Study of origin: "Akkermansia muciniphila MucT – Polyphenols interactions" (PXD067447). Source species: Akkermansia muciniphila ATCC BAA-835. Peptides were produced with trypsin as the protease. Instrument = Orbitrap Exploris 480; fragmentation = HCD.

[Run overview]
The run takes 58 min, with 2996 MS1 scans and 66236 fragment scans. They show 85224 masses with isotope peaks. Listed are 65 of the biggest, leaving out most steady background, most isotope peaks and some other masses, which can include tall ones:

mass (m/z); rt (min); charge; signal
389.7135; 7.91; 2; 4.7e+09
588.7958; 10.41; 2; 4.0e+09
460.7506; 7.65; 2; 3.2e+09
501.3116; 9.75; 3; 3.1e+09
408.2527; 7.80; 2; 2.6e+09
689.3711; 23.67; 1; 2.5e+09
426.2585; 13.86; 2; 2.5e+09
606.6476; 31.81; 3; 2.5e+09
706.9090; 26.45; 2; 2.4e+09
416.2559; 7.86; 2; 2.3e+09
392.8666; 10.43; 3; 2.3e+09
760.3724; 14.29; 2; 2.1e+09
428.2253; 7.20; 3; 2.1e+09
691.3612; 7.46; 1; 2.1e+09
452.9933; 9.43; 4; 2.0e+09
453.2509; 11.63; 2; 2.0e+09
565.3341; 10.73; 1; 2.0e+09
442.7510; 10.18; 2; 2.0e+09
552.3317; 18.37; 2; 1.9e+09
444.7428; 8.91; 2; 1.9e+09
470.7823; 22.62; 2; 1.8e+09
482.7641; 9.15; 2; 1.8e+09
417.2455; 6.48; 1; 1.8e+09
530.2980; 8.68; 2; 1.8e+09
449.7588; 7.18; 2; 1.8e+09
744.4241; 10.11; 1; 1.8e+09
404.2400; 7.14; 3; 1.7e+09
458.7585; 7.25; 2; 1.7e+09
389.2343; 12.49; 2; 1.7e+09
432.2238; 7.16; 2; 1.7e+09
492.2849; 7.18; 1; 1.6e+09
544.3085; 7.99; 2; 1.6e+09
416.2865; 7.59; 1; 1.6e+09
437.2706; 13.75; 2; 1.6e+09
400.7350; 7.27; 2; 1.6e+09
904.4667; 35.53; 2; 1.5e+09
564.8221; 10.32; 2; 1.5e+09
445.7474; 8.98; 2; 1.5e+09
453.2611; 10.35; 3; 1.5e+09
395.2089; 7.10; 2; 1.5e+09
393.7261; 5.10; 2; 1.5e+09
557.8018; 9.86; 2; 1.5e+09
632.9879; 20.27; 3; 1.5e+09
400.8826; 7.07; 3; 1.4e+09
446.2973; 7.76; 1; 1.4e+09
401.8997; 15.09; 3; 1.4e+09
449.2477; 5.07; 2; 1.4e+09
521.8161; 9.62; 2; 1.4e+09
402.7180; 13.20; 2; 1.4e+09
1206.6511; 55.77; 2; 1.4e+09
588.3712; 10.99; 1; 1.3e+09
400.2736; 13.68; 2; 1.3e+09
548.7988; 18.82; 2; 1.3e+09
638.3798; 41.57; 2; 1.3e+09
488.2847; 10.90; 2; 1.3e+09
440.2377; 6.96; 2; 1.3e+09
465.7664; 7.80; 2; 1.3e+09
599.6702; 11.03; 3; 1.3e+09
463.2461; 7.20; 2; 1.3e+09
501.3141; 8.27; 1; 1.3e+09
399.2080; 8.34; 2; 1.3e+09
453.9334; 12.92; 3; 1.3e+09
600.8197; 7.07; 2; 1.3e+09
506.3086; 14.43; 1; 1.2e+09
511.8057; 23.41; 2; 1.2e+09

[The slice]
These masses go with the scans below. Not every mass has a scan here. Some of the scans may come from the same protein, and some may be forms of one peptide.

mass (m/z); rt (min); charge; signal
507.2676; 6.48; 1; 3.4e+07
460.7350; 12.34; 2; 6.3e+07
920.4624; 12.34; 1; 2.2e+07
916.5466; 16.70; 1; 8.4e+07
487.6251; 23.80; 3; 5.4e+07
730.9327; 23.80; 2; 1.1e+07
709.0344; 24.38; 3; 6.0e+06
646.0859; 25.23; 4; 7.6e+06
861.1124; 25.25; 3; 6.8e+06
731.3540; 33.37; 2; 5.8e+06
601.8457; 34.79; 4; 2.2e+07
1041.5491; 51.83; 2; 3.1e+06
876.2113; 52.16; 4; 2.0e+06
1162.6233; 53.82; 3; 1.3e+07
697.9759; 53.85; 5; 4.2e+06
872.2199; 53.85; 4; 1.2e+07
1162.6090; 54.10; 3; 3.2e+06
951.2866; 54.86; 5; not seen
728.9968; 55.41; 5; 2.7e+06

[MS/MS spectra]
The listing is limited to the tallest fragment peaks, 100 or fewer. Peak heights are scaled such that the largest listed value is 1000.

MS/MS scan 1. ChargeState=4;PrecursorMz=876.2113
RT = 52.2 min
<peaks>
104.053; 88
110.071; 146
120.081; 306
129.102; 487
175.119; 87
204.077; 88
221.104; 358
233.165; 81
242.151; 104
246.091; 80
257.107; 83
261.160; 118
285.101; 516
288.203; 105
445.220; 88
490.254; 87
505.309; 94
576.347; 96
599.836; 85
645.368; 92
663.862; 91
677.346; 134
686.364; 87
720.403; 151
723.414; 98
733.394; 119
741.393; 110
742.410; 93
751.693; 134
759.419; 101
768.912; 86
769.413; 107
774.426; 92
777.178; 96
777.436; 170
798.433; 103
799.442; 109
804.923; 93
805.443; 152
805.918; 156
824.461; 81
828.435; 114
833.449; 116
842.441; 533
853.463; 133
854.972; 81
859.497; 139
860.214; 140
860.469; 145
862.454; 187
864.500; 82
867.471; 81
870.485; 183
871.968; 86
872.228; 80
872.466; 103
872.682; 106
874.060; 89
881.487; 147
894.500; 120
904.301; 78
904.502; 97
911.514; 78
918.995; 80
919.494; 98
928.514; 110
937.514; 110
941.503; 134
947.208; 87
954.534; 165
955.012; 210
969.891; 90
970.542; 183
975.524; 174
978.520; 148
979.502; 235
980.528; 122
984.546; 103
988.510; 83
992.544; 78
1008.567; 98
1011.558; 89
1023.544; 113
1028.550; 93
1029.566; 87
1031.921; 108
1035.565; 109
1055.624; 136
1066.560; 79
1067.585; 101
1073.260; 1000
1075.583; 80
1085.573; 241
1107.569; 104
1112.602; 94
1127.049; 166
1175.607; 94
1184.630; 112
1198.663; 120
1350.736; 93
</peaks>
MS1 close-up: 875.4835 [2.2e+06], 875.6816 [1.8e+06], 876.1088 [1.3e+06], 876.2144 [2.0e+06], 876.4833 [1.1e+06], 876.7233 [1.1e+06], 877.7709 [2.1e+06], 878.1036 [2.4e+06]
Peptide candidates:
  M(ox)HPAVEQIRQYLQLIALQFVQHPEQAELR | fairly confident
Annotation:
| m/z | ion |
|---|---|
| 104.053 | immonium M |
| 110.071 | immonium H |
| 120.081 | immonium F |
| 175.119 | y1 |
| 221.104 | b2-CH4SO |
| 257.107 | a2 |
| 285.101 | b2 |
| 288.203 | y2 |
| 490.254 | y8^2 |
| 677.346 | y11^2 |
| 741.393 | y12^2 |
| 805.918 | b13^2 |
| 833.449 | y14^2 |
| 842.441 | y7 |
| 853.463 | b14-H2O^2 |
| 862.454 | b14^2 |
| 871.968 | p-NH3^4 |
| 918.995 | b15^2 |
| 919.494 | b15^2 13C |
| 937.514 | y16-H2O^2 |
| 979.502 | y8 |
| 1066.560 | b18-NH3^2 |
| 1073.260 | y27^3 |
| 1107.569 | y9 |

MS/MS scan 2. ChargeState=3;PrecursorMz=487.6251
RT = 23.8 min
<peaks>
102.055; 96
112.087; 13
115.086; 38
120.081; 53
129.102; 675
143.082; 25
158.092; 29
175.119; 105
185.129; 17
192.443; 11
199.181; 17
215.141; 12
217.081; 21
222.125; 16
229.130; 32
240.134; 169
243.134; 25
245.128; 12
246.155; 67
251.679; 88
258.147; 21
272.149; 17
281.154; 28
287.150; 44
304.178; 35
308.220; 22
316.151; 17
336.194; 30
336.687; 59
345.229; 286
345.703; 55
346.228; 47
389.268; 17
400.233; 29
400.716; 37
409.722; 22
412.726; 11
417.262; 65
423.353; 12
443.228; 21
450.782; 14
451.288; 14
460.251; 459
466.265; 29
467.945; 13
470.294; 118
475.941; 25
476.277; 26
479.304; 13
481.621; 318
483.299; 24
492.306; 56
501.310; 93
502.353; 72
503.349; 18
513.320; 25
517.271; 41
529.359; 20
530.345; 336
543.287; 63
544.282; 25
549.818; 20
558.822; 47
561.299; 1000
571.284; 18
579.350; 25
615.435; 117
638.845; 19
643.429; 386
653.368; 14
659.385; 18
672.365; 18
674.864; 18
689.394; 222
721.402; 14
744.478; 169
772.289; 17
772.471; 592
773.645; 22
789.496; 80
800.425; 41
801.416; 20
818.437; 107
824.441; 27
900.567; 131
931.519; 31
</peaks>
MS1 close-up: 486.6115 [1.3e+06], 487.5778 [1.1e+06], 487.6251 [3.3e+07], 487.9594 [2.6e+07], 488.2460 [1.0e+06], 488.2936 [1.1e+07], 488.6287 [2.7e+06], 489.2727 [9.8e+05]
Peptide candidates:
  FRLILEKTDVAR | confident
Annotation:
| m/z | ion |
|---|---|
| 102.055 | immonium E |
| 112.087 | immonium R-NH3 |
| 120.081 | immonium F |
| 158.092 | y1-NH3 |
| 175.119 | y1 |
| 215.141 | int(LE-CO) |
| 217.081 | int(TD) |
| 229.130 | y2-NH3 |
| 240.134 | int(EK-H2O) |
| 243.134 | int(LE) |
| 246.155 | y2 |
| 258.147 | int(EK) |
| 272.149 | y5-H2O^2 |
| 281.154 | y5^2 |
| 287.150 | b2-NH3 |
| 304.178 | b2 |
| 316.151 | int(TDV) |
| 336.194 | y6-H2O^2 |
| 336.687 | y6-NH3^2 |
| 389.268 | a3 |
| 400.233 | b3-NH3 |
| 400.716 | y7-H2O^2 |
| 409.722 | y7^2 |
| 417.262 | b3 |
| 443.228 | y4-NH3 |
| 450.782 | b7^2 |
| 451.288 | b7^2 13C |
| 460.251 | y4 |
| 466.265 | y8^2 |
| 481.621 | p-H2O^3 |
| 492.306 | b8-H2O^2 |
| 501.310 | b8^2 |
| 502.353 | a4 |
| 513.320 | b4-NH3 |
| 530.345 | b4 |
| 543.287 | y5-H2O |
| 549.818 | b9-H2O^2 |
| 558.822 | b9^2 |
| 561.299 | y5 |
| 579.350 | y10^2 |
| 615.435 | a5 |
| 643.429 | b5 |
| 672.365 | y6-NH3 |
| 689.394 | y6 |
| 744.478 | a6 |
| 772.471 | b6 |
| 800.425 | y7-H2O |
| 801.416 | y7-NH3 |
| 818.437 | y7 |
| 900.567 | b7 |
| 931.519 | y8 |

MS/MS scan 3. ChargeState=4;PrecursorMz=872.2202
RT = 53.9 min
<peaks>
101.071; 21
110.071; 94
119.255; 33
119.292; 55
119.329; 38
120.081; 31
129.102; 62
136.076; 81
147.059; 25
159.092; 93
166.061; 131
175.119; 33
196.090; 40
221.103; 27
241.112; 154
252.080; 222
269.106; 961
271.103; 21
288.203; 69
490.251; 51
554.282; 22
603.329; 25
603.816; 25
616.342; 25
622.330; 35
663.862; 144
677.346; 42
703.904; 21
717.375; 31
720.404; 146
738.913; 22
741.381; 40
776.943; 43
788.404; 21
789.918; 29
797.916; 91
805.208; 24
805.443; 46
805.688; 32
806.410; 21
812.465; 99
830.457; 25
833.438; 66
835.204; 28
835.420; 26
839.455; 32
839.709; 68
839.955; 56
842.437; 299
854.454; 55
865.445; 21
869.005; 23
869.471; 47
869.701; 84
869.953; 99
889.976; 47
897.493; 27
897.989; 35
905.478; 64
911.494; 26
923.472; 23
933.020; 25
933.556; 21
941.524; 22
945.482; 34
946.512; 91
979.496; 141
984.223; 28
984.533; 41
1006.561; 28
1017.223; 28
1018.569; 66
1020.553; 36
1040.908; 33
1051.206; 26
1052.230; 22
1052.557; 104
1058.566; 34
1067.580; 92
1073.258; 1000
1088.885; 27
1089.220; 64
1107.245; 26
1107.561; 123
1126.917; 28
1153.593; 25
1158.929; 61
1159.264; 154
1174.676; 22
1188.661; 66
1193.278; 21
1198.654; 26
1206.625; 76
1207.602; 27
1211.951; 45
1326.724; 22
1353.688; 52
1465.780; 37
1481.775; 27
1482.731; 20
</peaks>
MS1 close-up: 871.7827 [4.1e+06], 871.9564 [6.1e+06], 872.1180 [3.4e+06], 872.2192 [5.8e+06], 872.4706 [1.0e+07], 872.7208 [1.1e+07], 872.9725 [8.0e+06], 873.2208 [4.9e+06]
Against scan 1, the neutral mass is about 15.96 Da lighter. Recurring here: that scan's y2, y7, y8, y8^2, y9, y12^2, y14^2 and y27^3. Moved by the same mass, divided by the ion's charge: that scan's b14^2 to 854.454.
Peptide candidates:
  MHPAVEQIRQYLQLIALQFVQHPEQAELR | confident
Annotation:
| m/z | ion |
|---|---|
| 101.071 | immonium Q |
| 110.071 | immonium H |
| 120.081 | immonium F |
| 136.076 | immonium Y |
| 175.119 | y1 |
| 241.112 | a2 |
| 269.106 | b2 |
| 288.203 | y2 |
| 490.251 | y8^2 |
| 554.282 | y9^2 |
| 603.816 | y10^2 |
| 616.342 | y5 |
| 677.346 | b11^2 |
| 741.381 | y12^2 |
| 797.916 | b13^2 |
| 833.438 | y14^2 |
| 839.455 | y28^4 |
| 839.709 | y28^4 13C |
| 839.955 | y28^4 13C2 |
| 842.437 | y7 |
| 854.454 | b14^2 |
| 889.976 | y15^2 |
| 946.512 | b16^2 |
| 979.496 | y8 |
| 1017.223 | y25^3 |
| 1040.908 | y26^3 |
| 1058.566 | b18-NH3^2 |
| 1073.258 | y27^3 |
| 1107.561 | y9 |
| 1206.625 | y10 |
| 1353.688 | b11 |

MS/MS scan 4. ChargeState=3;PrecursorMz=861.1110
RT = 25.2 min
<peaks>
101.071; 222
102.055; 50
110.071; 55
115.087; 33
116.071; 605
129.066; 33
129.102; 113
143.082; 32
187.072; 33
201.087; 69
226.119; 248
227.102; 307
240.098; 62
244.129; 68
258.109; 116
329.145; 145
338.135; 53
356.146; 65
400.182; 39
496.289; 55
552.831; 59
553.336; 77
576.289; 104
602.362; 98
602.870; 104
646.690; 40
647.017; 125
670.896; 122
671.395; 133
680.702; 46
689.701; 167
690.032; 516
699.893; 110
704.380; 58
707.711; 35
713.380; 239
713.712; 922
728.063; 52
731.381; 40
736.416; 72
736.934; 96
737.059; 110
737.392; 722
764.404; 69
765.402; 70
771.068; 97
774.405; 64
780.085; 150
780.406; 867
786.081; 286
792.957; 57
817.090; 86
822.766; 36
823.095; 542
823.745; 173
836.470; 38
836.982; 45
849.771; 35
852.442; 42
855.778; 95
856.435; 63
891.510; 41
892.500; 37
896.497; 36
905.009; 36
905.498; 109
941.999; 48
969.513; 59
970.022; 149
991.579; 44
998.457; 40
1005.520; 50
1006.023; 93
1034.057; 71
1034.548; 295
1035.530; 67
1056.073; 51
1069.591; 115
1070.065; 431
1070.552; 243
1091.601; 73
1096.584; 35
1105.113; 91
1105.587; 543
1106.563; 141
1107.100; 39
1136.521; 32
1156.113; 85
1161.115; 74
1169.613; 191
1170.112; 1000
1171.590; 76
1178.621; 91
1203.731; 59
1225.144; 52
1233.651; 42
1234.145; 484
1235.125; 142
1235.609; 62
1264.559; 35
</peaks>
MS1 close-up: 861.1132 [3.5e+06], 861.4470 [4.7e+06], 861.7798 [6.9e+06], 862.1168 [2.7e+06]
Peptide candidates:
  AAGEKHGIKVIVHMLSHEEAAEQP | tentative
  AAGEKHGLKVIVHMLSHEEAAEQP | tentative
The sequence fits with Ile and with Leu.
Annotation under the best match:
| m/z | ion |
|---|---|
| 101.071 | immonium Q |
| 102.055 | immonium E |
| 110.071 | immonium H |
| 115.087 | a2 |
| 116.071 | y1 |
| 143.082 | b2 |
| 226.119 | y2-H2O |
| 227.102 | y2-NH3 |
| 244.129 | y2 |
| 329.145 | b4 |
| 356.146 | y3-NH3 |
| 496.289 | b10^2 |
| 552.831 | b11^2 |
| 553.336 | b11^2 13C |
| 576.289 | b6-H2O |
| 602.362 | b12^2 |
| 670.896 | b13^2 |
| 671.395 | b13^2 13C |
| 736.416 | b14^2 |
| 764.404 | b8 |
| 792.957 | b15^2 |
| 836.470 | b16^2 |
| 892.500 | b9 |
| 896.497 | b17-NH3^2 |
| 905.009 | b17^2 |
| 969.513 | b18^2 |
| 991.579 | b10 |
| 1034.057 | b19^2 |
| 1096.584 | b21-NH3^2 |
| 1169.613 | b22^2 |
| 1203.731 | b12 |
| 1233.651 | b23^2 |

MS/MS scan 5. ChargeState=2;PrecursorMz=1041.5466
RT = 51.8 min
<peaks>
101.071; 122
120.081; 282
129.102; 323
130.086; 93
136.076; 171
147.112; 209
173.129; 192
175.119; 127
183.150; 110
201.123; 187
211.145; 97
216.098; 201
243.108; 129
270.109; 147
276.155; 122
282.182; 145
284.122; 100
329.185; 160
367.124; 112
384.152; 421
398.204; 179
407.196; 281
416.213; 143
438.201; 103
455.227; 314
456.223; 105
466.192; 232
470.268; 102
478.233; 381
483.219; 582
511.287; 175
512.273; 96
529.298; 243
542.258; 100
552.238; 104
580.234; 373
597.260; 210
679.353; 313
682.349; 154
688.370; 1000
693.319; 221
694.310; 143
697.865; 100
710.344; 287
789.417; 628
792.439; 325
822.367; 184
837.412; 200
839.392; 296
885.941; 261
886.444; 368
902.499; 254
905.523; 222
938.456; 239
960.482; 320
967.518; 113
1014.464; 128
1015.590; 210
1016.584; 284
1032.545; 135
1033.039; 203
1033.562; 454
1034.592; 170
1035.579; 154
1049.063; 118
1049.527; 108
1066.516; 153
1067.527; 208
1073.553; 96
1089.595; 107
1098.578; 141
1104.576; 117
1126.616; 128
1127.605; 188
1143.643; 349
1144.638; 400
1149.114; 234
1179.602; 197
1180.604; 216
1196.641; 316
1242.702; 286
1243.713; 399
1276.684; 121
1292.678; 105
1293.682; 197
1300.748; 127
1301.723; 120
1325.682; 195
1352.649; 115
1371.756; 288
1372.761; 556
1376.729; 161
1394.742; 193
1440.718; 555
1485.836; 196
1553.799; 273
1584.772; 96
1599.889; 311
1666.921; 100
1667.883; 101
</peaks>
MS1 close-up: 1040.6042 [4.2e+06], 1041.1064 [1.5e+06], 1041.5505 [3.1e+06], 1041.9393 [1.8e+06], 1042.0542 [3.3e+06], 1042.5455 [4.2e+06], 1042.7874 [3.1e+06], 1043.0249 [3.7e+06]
Peptide candidates:
  SLSQLIDEYQIINNLYR | confident
Annotation:
| m/z | ion |
|---|---|
| 101.071 | immonium Q |
| 136.076 | immonium Y |
| 173.129 | a2 |
| 175.119 | y1 |
| 201.123 | b2 |
| 398.204 | b4-H2O |
| 416.213 | b4 |
| 511.287 | b5-H2O |
| 512.273 | b5-NH3 |
| 529.298 | b5 |
| 679.353 | y5 |
| 792.439 | y6 |
| 886.444 | b8 |
| 905.523 | y7 |
| 1032.545 | p-H2O^2 |
| 1033.039 | p-NH3^2 |
| 1033.562 | y8 |
| 1049.527 | b9 |
| 1179.602 | y9-NH3 |
| 1180.604 | y9-NH3 13C |
| 1196.641 | y9 |
| 1325.682 | y10 |
| 1440.718 | y11 |
| 1553.799 | y12 |

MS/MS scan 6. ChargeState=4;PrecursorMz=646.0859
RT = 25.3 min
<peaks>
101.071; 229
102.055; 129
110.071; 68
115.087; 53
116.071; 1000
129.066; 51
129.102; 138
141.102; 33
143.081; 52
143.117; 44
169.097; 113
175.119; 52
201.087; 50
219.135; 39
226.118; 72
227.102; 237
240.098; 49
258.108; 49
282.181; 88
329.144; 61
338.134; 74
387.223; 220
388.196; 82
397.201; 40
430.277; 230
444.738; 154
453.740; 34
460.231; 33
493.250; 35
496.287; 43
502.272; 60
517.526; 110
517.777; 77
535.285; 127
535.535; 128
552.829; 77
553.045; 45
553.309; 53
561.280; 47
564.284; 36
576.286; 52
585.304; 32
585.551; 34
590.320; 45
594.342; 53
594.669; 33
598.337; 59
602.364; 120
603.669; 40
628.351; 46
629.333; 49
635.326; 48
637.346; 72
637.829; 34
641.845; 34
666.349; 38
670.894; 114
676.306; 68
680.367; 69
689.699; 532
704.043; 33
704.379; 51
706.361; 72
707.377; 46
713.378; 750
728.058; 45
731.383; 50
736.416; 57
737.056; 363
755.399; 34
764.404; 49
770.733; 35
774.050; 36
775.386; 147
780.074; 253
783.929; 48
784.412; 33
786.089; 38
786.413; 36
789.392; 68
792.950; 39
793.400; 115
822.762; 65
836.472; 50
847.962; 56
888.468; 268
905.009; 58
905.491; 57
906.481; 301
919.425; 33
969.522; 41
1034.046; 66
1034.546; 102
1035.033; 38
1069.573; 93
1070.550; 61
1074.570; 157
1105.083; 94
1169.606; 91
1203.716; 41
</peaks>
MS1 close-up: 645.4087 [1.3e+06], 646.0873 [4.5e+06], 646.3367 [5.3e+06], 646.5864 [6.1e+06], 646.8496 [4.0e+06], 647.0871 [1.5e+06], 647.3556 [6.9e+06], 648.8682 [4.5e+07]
Peptide candidates:
  AAGEKHGIKVIVHMLSHEEAAEQP | tentative
  AAGEKHGLKVIVHMLSHEEAAEQP | tentative
The sequence fits with Ile and with Leu.
Annotation under the best match:
| m/z | ion |
|---|---|
| 101.071 | immonium Q |
| 102.055 | immonium E |
| 110.071 | immonium H |
| 115.087 | a2 |
| 116.071 | y1 |
| 129.066 | int(AG) |
| 143.081 | b2 |
| 201.087 | int(EA) |
| 226.118 | y2-H2O |
| 227.102 | y2-NH3 |
| 240.098 | int(EQ-H2O) |
| 258.108 | int(EQ) |
| 329.144 | b4 |
| 496.287 | b10^2 |
| 552.829 | b11^2 |
| 576.286 | b6-H2O |
| 602.364 | b12^2 |
| 603.669 | b17^3 |
| 670.894 | b13^2 |
| 689.699 | b19^3 |
| 713.378 | b20^3 |
| 736.416 | b14^2 |
| 737.056 | b21^3 |
| 764.404 | b8 |
| 780.074 | b22^3 |
| 792.950 | b15^2 |
| 822.762 | b23^3 |
| 836.472 | b16^2 |
| 905.009 | b17^2 |
| 969.522 | b18^2 |
| 1034.046 | b19^2 |
| 1034.546 | b19^2 13C |
| 1069.573 | b20^2 |
| 1105.083 | b21^2 |
| 1169.606 | b22^2 |
| 1203.716 | b12 |
Apparently also in the isolation window: HGQAVAAASLPALS (2+), giving y2 219.135, y4 387.223, b5 493.250, b7 635.326, b8 706.361, b9 793.400, b10 906.481, b12 1074.570

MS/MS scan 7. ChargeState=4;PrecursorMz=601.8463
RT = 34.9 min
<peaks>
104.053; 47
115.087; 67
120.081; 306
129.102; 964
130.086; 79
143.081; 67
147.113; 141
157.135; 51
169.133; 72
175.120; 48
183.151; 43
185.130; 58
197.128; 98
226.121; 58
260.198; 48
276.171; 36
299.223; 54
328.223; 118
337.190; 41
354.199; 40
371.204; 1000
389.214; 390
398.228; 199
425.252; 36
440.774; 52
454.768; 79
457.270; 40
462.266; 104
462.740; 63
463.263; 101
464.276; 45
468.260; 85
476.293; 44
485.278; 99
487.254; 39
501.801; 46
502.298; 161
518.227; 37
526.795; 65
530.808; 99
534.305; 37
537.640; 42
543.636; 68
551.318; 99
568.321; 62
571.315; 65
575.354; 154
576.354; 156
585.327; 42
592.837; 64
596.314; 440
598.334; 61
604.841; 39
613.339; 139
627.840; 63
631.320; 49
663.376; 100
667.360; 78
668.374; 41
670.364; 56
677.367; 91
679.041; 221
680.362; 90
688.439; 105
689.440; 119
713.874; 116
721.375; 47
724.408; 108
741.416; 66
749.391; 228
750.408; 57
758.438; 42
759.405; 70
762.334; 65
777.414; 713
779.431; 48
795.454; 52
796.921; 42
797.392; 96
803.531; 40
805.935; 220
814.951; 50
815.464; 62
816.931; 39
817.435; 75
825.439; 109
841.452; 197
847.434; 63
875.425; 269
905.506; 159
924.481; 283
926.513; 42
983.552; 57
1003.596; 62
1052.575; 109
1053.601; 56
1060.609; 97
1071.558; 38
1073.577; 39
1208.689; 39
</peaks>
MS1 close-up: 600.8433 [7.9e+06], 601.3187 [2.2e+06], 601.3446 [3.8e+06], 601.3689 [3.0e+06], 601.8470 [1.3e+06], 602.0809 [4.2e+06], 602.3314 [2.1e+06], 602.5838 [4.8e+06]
Peptide candidates:
  KLGDLDVALHQAKEDLTRLLR | tentative
Annotation:
| m/z | ion |
|---|---|
| 175.120 | y1 |
| 371.204 | b7^2 |
| 463.263 | b9^2 |
| 663.376 | y11-NH3^2 |
| 741.416 | b7 |
| 817.435 | b15^2 |
| 924.481 | b17^2 |
| 1053.601 | y18^2 |
| 1073.577 | y19-NH3^2 |

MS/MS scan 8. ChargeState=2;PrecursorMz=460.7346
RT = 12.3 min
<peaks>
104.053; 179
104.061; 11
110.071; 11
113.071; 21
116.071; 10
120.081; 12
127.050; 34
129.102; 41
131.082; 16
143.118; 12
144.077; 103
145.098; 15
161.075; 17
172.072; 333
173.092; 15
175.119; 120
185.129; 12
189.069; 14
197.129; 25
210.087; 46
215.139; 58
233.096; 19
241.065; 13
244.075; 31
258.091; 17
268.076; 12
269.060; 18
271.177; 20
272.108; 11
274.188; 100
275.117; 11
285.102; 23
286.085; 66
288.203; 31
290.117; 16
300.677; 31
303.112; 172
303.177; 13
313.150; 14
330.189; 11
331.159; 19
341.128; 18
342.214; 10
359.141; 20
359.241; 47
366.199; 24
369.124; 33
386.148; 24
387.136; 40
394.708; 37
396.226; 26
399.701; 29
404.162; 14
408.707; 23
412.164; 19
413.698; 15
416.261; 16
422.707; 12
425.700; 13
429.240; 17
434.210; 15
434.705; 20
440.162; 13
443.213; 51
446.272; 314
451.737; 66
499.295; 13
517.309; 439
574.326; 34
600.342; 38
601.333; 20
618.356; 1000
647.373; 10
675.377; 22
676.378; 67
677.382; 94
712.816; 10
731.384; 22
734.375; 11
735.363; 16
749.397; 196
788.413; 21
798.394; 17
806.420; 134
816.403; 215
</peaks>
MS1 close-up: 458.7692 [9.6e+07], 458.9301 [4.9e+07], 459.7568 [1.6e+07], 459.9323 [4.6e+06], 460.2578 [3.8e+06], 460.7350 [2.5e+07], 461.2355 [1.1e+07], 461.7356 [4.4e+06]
Peptide candidates:
  NGMTASAIR | confident
Annotation:
| m/z | ion |
|---|---|
| 104.053 | immonium M |
| 144.077 | a2 |
| 145.098 | int(TA-CO) |
| 161.075 | int(GM-CO) |
| 172.072 | b2 |
| 173.092 | int(TA) |
| 175.119 | y1 |
| 185.129 | int(AI) |
| 189.069 | int(GM) |
| 233.096 | int(MT) |
| 271.177 | y2-NH3 |
| 272.108 | int(GMT-H2O) |
| 275.117 | a3 |
| 285.102 | b3-H2O |
| 286.085 | b3-NH3 |
| 288.203 | y2 |
| 290.117 | int(GMT) |
| 300.677 | y6-H2O^2 |
| 303.112 | b3 |
| 331.159 | int(TASA) |
| 342.214 | y3-NH3 |
| 359.241 | y3 |
| 366.199 | y7-H2O^2 |
| 386.148 | b4-H2O |
| 387.136 | b4-NH3 |
| 394.708 | y8-H2O^2 |
| 404.162 | b4 |
| 446.272 | y4 |
| 499.295 | y5-H2O |
| 517.309 | y5 |
| 600.342 | y6-H2O |
| 601.333 | y6-NH3 |
| 618.356 | y6 |
| 731.384 | y7-H2O |
| 749.397 | y7 |
| 788.413 | y8-H2O |
| 806.420 | y8 |

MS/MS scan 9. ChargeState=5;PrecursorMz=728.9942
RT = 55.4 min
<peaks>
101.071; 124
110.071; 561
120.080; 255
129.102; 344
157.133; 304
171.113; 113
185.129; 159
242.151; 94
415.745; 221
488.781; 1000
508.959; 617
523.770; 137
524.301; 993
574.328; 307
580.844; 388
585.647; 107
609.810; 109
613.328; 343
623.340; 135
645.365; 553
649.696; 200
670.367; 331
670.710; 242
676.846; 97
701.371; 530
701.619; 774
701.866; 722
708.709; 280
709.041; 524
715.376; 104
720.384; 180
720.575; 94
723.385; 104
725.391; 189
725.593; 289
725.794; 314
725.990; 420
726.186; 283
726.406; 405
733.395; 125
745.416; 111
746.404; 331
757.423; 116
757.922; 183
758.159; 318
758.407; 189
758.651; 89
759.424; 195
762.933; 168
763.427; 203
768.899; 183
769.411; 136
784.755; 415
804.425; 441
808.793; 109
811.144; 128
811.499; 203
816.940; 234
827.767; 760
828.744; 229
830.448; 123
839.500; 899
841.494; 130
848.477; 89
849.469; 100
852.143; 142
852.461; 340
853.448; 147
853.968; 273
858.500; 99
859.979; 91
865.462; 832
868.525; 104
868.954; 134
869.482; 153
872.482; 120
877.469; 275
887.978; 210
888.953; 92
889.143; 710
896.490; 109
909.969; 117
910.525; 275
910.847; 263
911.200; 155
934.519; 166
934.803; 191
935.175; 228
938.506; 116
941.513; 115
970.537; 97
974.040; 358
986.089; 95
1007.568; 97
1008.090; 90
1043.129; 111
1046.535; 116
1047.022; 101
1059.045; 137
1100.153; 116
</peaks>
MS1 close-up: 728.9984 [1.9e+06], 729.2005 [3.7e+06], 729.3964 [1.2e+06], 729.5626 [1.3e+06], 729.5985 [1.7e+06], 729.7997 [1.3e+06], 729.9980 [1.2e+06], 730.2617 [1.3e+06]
Peptide candidates:
  REVIDLIHALEDIDAALGGDGAARLPEAVERLSR | fairly confident
Annotation:
| m/z | ion |
|---|---|
| 110.071 | immonium H |
| 157.133 | int(AL-CO) |
| 171.113 | int(LG) |
| 185.129 | int(AL) |
| 242.151 | int(ALG) |
| 415.745 | y7^2 |
| 488.781 | b8^2 |
| 508.959 | y14^3 |
| 524.301 | b9^2 |
| 580.844 | b10^2 |
| 613.328 | b5 |
| 645.365 | b11^2 |
| 670.367 | y20^3 |
| 708.709 | y21^3 |
| 709.041 | y21^3 13C |
| 725.391 | p-H2O^5 |
| 725.593 | p-NH3^5 |
| 725.794 | p-NH3^5 13C |
| 725.990 | p-NH3^5 13C2 |
| 726.186 | p-NH3^5 13C3 |
| 726.406 | b6 |
| 746.404 | y22^3 |
| 759.424 | b13^2 |
| 762.933 | y14^2 |
| 763.427 | y14^2 13C |
| 784.755 | y23^3 |
| 811.499 | a7 |
| 816.940 | b14^2 |
| 827.767 | y24^3 |
| 839.500 | b7 |
| 852.461 | b15^2 |
| 865.462 | y25^3 |
| 868.954 | y17-NH3^2 |
| 877.469 | y17^2 |
| 887.978 | b16^2 |
| 889.143 | y26^3 |
| 941.513 | y8-H2O |
| 1059.045 | b20^2 |

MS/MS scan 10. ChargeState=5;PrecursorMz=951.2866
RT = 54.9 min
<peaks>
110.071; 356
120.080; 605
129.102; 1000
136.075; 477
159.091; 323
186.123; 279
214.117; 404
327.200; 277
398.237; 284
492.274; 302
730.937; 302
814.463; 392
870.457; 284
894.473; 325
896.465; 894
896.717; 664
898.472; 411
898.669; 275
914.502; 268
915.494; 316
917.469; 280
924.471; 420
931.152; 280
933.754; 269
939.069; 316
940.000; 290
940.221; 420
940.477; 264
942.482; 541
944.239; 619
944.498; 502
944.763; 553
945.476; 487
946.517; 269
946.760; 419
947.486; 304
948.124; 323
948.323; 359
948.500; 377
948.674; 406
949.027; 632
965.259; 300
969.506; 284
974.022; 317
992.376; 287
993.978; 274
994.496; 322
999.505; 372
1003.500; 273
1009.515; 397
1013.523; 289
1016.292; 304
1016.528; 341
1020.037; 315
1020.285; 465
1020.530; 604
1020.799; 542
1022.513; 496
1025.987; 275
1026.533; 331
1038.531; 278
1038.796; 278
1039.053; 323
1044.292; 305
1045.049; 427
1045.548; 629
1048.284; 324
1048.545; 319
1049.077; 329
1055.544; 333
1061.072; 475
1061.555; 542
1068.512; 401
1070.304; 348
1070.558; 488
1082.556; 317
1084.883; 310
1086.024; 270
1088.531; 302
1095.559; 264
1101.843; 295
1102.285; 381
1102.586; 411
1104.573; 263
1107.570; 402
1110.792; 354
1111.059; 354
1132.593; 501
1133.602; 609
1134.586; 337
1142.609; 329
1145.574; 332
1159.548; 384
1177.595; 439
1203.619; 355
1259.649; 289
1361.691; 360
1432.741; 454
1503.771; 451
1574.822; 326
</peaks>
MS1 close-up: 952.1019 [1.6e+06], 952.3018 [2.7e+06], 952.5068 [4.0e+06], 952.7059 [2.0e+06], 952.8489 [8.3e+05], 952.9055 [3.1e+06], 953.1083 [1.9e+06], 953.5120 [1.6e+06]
Peptide candidates: not identified

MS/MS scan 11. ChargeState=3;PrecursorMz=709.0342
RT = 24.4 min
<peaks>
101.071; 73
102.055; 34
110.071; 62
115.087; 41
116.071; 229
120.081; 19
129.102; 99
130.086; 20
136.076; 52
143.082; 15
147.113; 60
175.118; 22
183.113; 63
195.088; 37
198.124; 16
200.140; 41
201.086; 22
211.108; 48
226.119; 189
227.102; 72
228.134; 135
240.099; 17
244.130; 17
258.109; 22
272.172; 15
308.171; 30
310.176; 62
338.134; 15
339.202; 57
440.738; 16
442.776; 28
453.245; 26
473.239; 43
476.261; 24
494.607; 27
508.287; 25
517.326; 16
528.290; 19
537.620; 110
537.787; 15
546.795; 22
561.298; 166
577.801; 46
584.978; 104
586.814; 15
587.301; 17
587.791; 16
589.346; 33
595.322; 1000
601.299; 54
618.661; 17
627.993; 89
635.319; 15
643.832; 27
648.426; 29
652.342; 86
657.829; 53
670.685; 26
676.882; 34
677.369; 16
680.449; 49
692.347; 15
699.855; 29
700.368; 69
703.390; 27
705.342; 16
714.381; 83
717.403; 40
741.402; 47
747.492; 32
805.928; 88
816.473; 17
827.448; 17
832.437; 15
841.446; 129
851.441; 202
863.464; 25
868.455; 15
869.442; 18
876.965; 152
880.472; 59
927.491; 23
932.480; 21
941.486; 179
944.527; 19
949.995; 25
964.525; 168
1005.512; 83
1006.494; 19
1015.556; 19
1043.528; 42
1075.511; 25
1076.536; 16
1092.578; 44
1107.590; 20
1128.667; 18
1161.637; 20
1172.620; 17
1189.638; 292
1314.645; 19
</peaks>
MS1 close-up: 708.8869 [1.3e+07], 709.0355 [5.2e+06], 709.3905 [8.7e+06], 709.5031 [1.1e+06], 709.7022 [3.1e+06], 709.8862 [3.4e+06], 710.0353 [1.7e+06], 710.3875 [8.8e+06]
Peptide candidates:
  HGIKVIVHMLSHEEAAEQP | tentative
  HGLKVIVHMLSHEEAAEQP | tentative
The sequence fits with Ile and with Leu.
Annotation under the best match:
| m/z | ion |
|---|---|
| 101.071 | immonium Q |
| 102.055 | immonium E |
| 110.071 | immonium H |
| 116.071 | y1 |
| 195.088 | b2 |
| 226.119 | y2-H2O |
| 227.102 | y2-NH3 |
| 244.130 | y2 |
| 308.171 | b3 |
| 442.776 | b8^2 |
| 508.287 | b9^2 |
| 517.326 | b5-H2O |
| 648.426 | b6 |
| 676.882 | b12^2 |
| 741.402 | b13^2 |
| 747.492 | b7 |
| 805.928 | b14^2 |
| 832.437 | b15-H2O^2 |
| 841.446 | b15^2 |
| 868.455 | b16-NH3^2 |
| 876.965 | b16^2 |
| 932.480 | b17-H2O^2 |
| 941.486 | b17^2 |
| 1005.512 | b18^2 |
| 1128.667 | b10 |
Apparently also in the isolation window: LNPQIHLQYYK (2+), giving y1 147.113, b2 228.134, y2 310.176, b4 453.245, y3 473.239, y4 601.299, b6 703.390, y5 714.381, b7 816.473, y6 851.441, b8 944.527, y7 964.525, y8 1092.578, b9 1107.590, y9 1189.638

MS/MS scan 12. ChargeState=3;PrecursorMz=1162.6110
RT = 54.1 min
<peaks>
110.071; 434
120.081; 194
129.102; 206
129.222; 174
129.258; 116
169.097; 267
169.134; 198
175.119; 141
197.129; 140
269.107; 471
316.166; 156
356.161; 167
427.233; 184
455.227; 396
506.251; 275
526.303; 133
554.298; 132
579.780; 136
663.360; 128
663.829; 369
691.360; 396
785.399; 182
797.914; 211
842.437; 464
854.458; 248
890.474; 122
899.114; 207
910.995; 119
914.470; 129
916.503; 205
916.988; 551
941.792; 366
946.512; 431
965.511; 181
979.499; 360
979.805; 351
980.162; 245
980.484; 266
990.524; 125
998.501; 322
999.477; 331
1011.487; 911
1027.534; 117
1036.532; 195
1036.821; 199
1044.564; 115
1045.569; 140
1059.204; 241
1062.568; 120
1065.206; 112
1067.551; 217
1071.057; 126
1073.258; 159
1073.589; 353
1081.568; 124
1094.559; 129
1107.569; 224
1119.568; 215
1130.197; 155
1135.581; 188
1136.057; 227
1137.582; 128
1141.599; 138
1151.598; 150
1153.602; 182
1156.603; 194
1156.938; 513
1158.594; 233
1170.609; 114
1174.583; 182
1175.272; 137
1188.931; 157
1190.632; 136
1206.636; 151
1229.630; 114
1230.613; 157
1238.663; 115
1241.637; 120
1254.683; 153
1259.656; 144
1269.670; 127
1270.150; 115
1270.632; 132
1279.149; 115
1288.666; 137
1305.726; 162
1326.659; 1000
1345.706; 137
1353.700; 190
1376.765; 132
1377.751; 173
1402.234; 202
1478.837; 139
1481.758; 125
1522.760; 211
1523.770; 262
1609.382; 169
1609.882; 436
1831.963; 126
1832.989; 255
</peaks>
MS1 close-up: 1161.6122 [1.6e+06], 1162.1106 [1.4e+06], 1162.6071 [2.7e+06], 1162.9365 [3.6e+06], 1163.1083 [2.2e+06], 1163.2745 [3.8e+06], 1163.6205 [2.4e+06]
The same neutral mass as scan 3, at another charge and at about the same time. The peaks in common include scan 3's b14^2, b16^2, y1, y7, y8, y9, y10 and y27^3.
Peptide candidates:
  MHPAVEQIRQYLQLIALQFVQHPEQAELR | fairly confident
Annotation:
| m/z | ion |
|---|---|
| 110.071 | immonium H |
| 120.081 | immonium F |
| 175.119 | y1 |
| 269.107 | b2 |
| 797.914 | b13^2 |
| 842.437 | y7 |
| 854.458 | b14^2 |
| 910.995 | b15^2 |
| 946.512 | b16^2 |
| 979.499 | y8 |
| 1062.568 | b9 |
| 1073.258 | y27^3 |
| 1073.589 | y27^3 13C |
| 1107.569 | y9 |
| 1156.603 | p-H2O^3 |
| 1156.938 | p-NH3^3 |
| 1190.632 | b10 |
| 1206.636 | y10 |
| 1353.700 | b11 |
| 1481.758 | y12 |
| 1609.382 | y27^2 |
| 1609.882 | y27^2 13C |

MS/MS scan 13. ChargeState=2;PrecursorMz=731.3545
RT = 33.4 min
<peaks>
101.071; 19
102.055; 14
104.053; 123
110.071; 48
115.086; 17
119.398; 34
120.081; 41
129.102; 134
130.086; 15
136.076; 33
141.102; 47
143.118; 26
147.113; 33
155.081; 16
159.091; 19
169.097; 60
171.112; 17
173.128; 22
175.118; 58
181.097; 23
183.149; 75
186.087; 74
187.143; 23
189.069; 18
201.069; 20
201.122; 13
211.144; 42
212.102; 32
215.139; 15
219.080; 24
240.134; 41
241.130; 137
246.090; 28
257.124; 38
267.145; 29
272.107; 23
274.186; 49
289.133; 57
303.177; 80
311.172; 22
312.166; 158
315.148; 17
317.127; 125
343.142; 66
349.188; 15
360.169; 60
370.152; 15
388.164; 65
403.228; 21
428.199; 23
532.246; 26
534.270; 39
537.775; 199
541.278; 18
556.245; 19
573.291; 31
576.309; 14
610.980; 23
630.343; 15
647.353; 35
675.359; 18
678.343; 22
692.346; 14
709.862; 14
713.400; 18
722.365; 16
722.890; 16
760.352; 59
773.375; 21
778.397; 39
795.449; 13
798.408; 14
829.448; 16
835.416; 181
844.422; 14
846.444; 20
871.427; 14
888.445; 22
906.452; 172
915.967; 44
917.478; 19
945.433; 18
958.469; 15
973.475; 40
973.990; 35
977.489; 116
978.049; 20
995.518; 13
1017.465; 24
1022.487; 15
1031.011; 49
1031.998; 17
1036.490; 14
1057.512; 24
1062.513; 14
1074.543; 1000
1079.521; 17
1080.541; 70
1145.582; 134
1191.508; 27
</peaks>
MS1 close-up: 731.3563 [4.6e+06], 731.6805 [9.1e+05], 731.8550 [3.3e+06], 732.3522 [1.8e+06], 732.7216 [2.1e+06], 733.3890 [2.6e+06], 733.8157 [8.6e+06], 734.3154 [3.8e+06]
Peptide candidates:
  AGGMAPAAGMLMEVR | confident
Annotation:
| m/z | ion |
|---|---|
| 101.071 | a2 |
| 102.055 | immonium E |
| 104.053 | immonium M |
| 141.102 | int(AP-CO) |
| 169.097 | int(AP) |
| 175.118 | y1 |
| 186.087 | b3 |
| 189.069 | int(GM) |
| 240.134 | int(APA) |
| 246.090 | int(GGM) |
| 274.186 | y2 |
| 289.133 | a4 |
| 311.172 | int(APAA) |
| 317.127 | b4 |
| 360.169 | a5 |
| 370.152 | b5-H2O |
| 388.164 | b5 |
| 403.228 | y3 |
| 428.199 | int(PAAGM) |
| 534.270 | y4 |
| 537.775 | y10^2 |
| 541.278 | int(PAAGML) |
| 573.291 | y11^2 |
| 647.353 | y5 |
| 778.397 | y6 |
| 835.416 | y7 |
| 888.445 | y8-H2O |
| 906.452 | y8 |
| 977.489 | y9 |
| 1057.512 | y10-NH3 |
| 1074.543 | y10 |
| 1145.582 | y11 |

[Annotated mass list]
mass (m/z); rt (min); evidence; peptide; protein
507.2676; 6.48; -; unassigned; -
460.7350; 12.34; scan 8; NGMTASAIR; KH domain protein (B2UN27)
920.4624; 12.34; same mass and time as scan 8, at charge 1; NGMTASAIR; KH domain protein (B2UN27)
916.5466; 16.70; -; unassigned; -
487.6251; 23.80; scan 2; FRLILEKTDVAR; KH domain protein (B2UN27)
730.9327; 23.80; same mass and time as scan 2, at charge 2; FRLILEKTDVAR; KH domain protein (B2UN27)
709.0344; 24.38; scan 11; HGIKVIVHMLSHEEAAEQP (I or L uncertain); KH domain protein (B2UN27)
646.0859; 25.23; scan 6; AAGEKHGIKVIVHMLSHEEAAEQP (I or L uncertain); KH domain protein (B2UN27)
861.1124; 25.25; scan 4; AAGEKHGIKVIVHMLSHEEAAEQP (I or L uncertain); KH domain protein (B2UN27)
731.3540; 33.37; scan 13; AGGMAPAAGMLMEVR; Zinc/iron-chelating domain-containing protein (A0AAX0WQK2)
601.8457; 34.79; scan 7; KLGDLDVALHQAKEDLTRLLR (only a guess); -
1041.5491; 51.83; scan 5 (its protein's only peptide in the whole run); SLSQLIDEYQIINNLYR; Citrate transporter (B2UQ66) (rests on one peptide)
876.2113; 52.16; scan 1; M(ox)HPAVEQIRQYLQLIALQFVQHPEQAELR; KH domain protein (B2UN27)
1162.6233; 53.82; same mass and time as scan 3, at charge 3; MHPAVEQIRQYLQLIALQFVQHPEQAELR; KH domain protein (B2UN27)
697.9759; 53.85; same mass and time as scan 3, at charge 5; MHPAVEQIRQYLQLIALQFVQHPEQAELR; KH domain protein (B2UN27)
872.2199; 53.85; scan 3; MHPAVEQIRQYLQLIALQFVQHPEQAELR; KH domain protein (B2UN27)
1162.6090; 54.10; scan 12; MHPAVEQIRQYLQLIALQFVQHPEQAELR; KH domain protein (B2UN27)
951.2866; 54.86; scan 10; unassigned; -
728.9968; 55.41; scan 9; REVIDLIHALEDIDAALGGDGAARLPEAVERLSR; Zinc/iron-chelating domain-containing protein (A0AAX0WQK2)

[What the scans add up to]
- Scans 1, 2, 3, 4, 6, 8, 11 and 12: 5 peptides of KH domain protein (Amuc_1820, B2UN27). These scans cover residues 1-29, 41-52, 57-65 and 70-93 of its 93 residues.
- Scans 9 and 13: 2 peptides of Zinc/iron-chelating domain-containing protein (CXT95_04555, A0AAX0WQK2). These scans cover residues 11-25 and 122-155 of its 166 residues.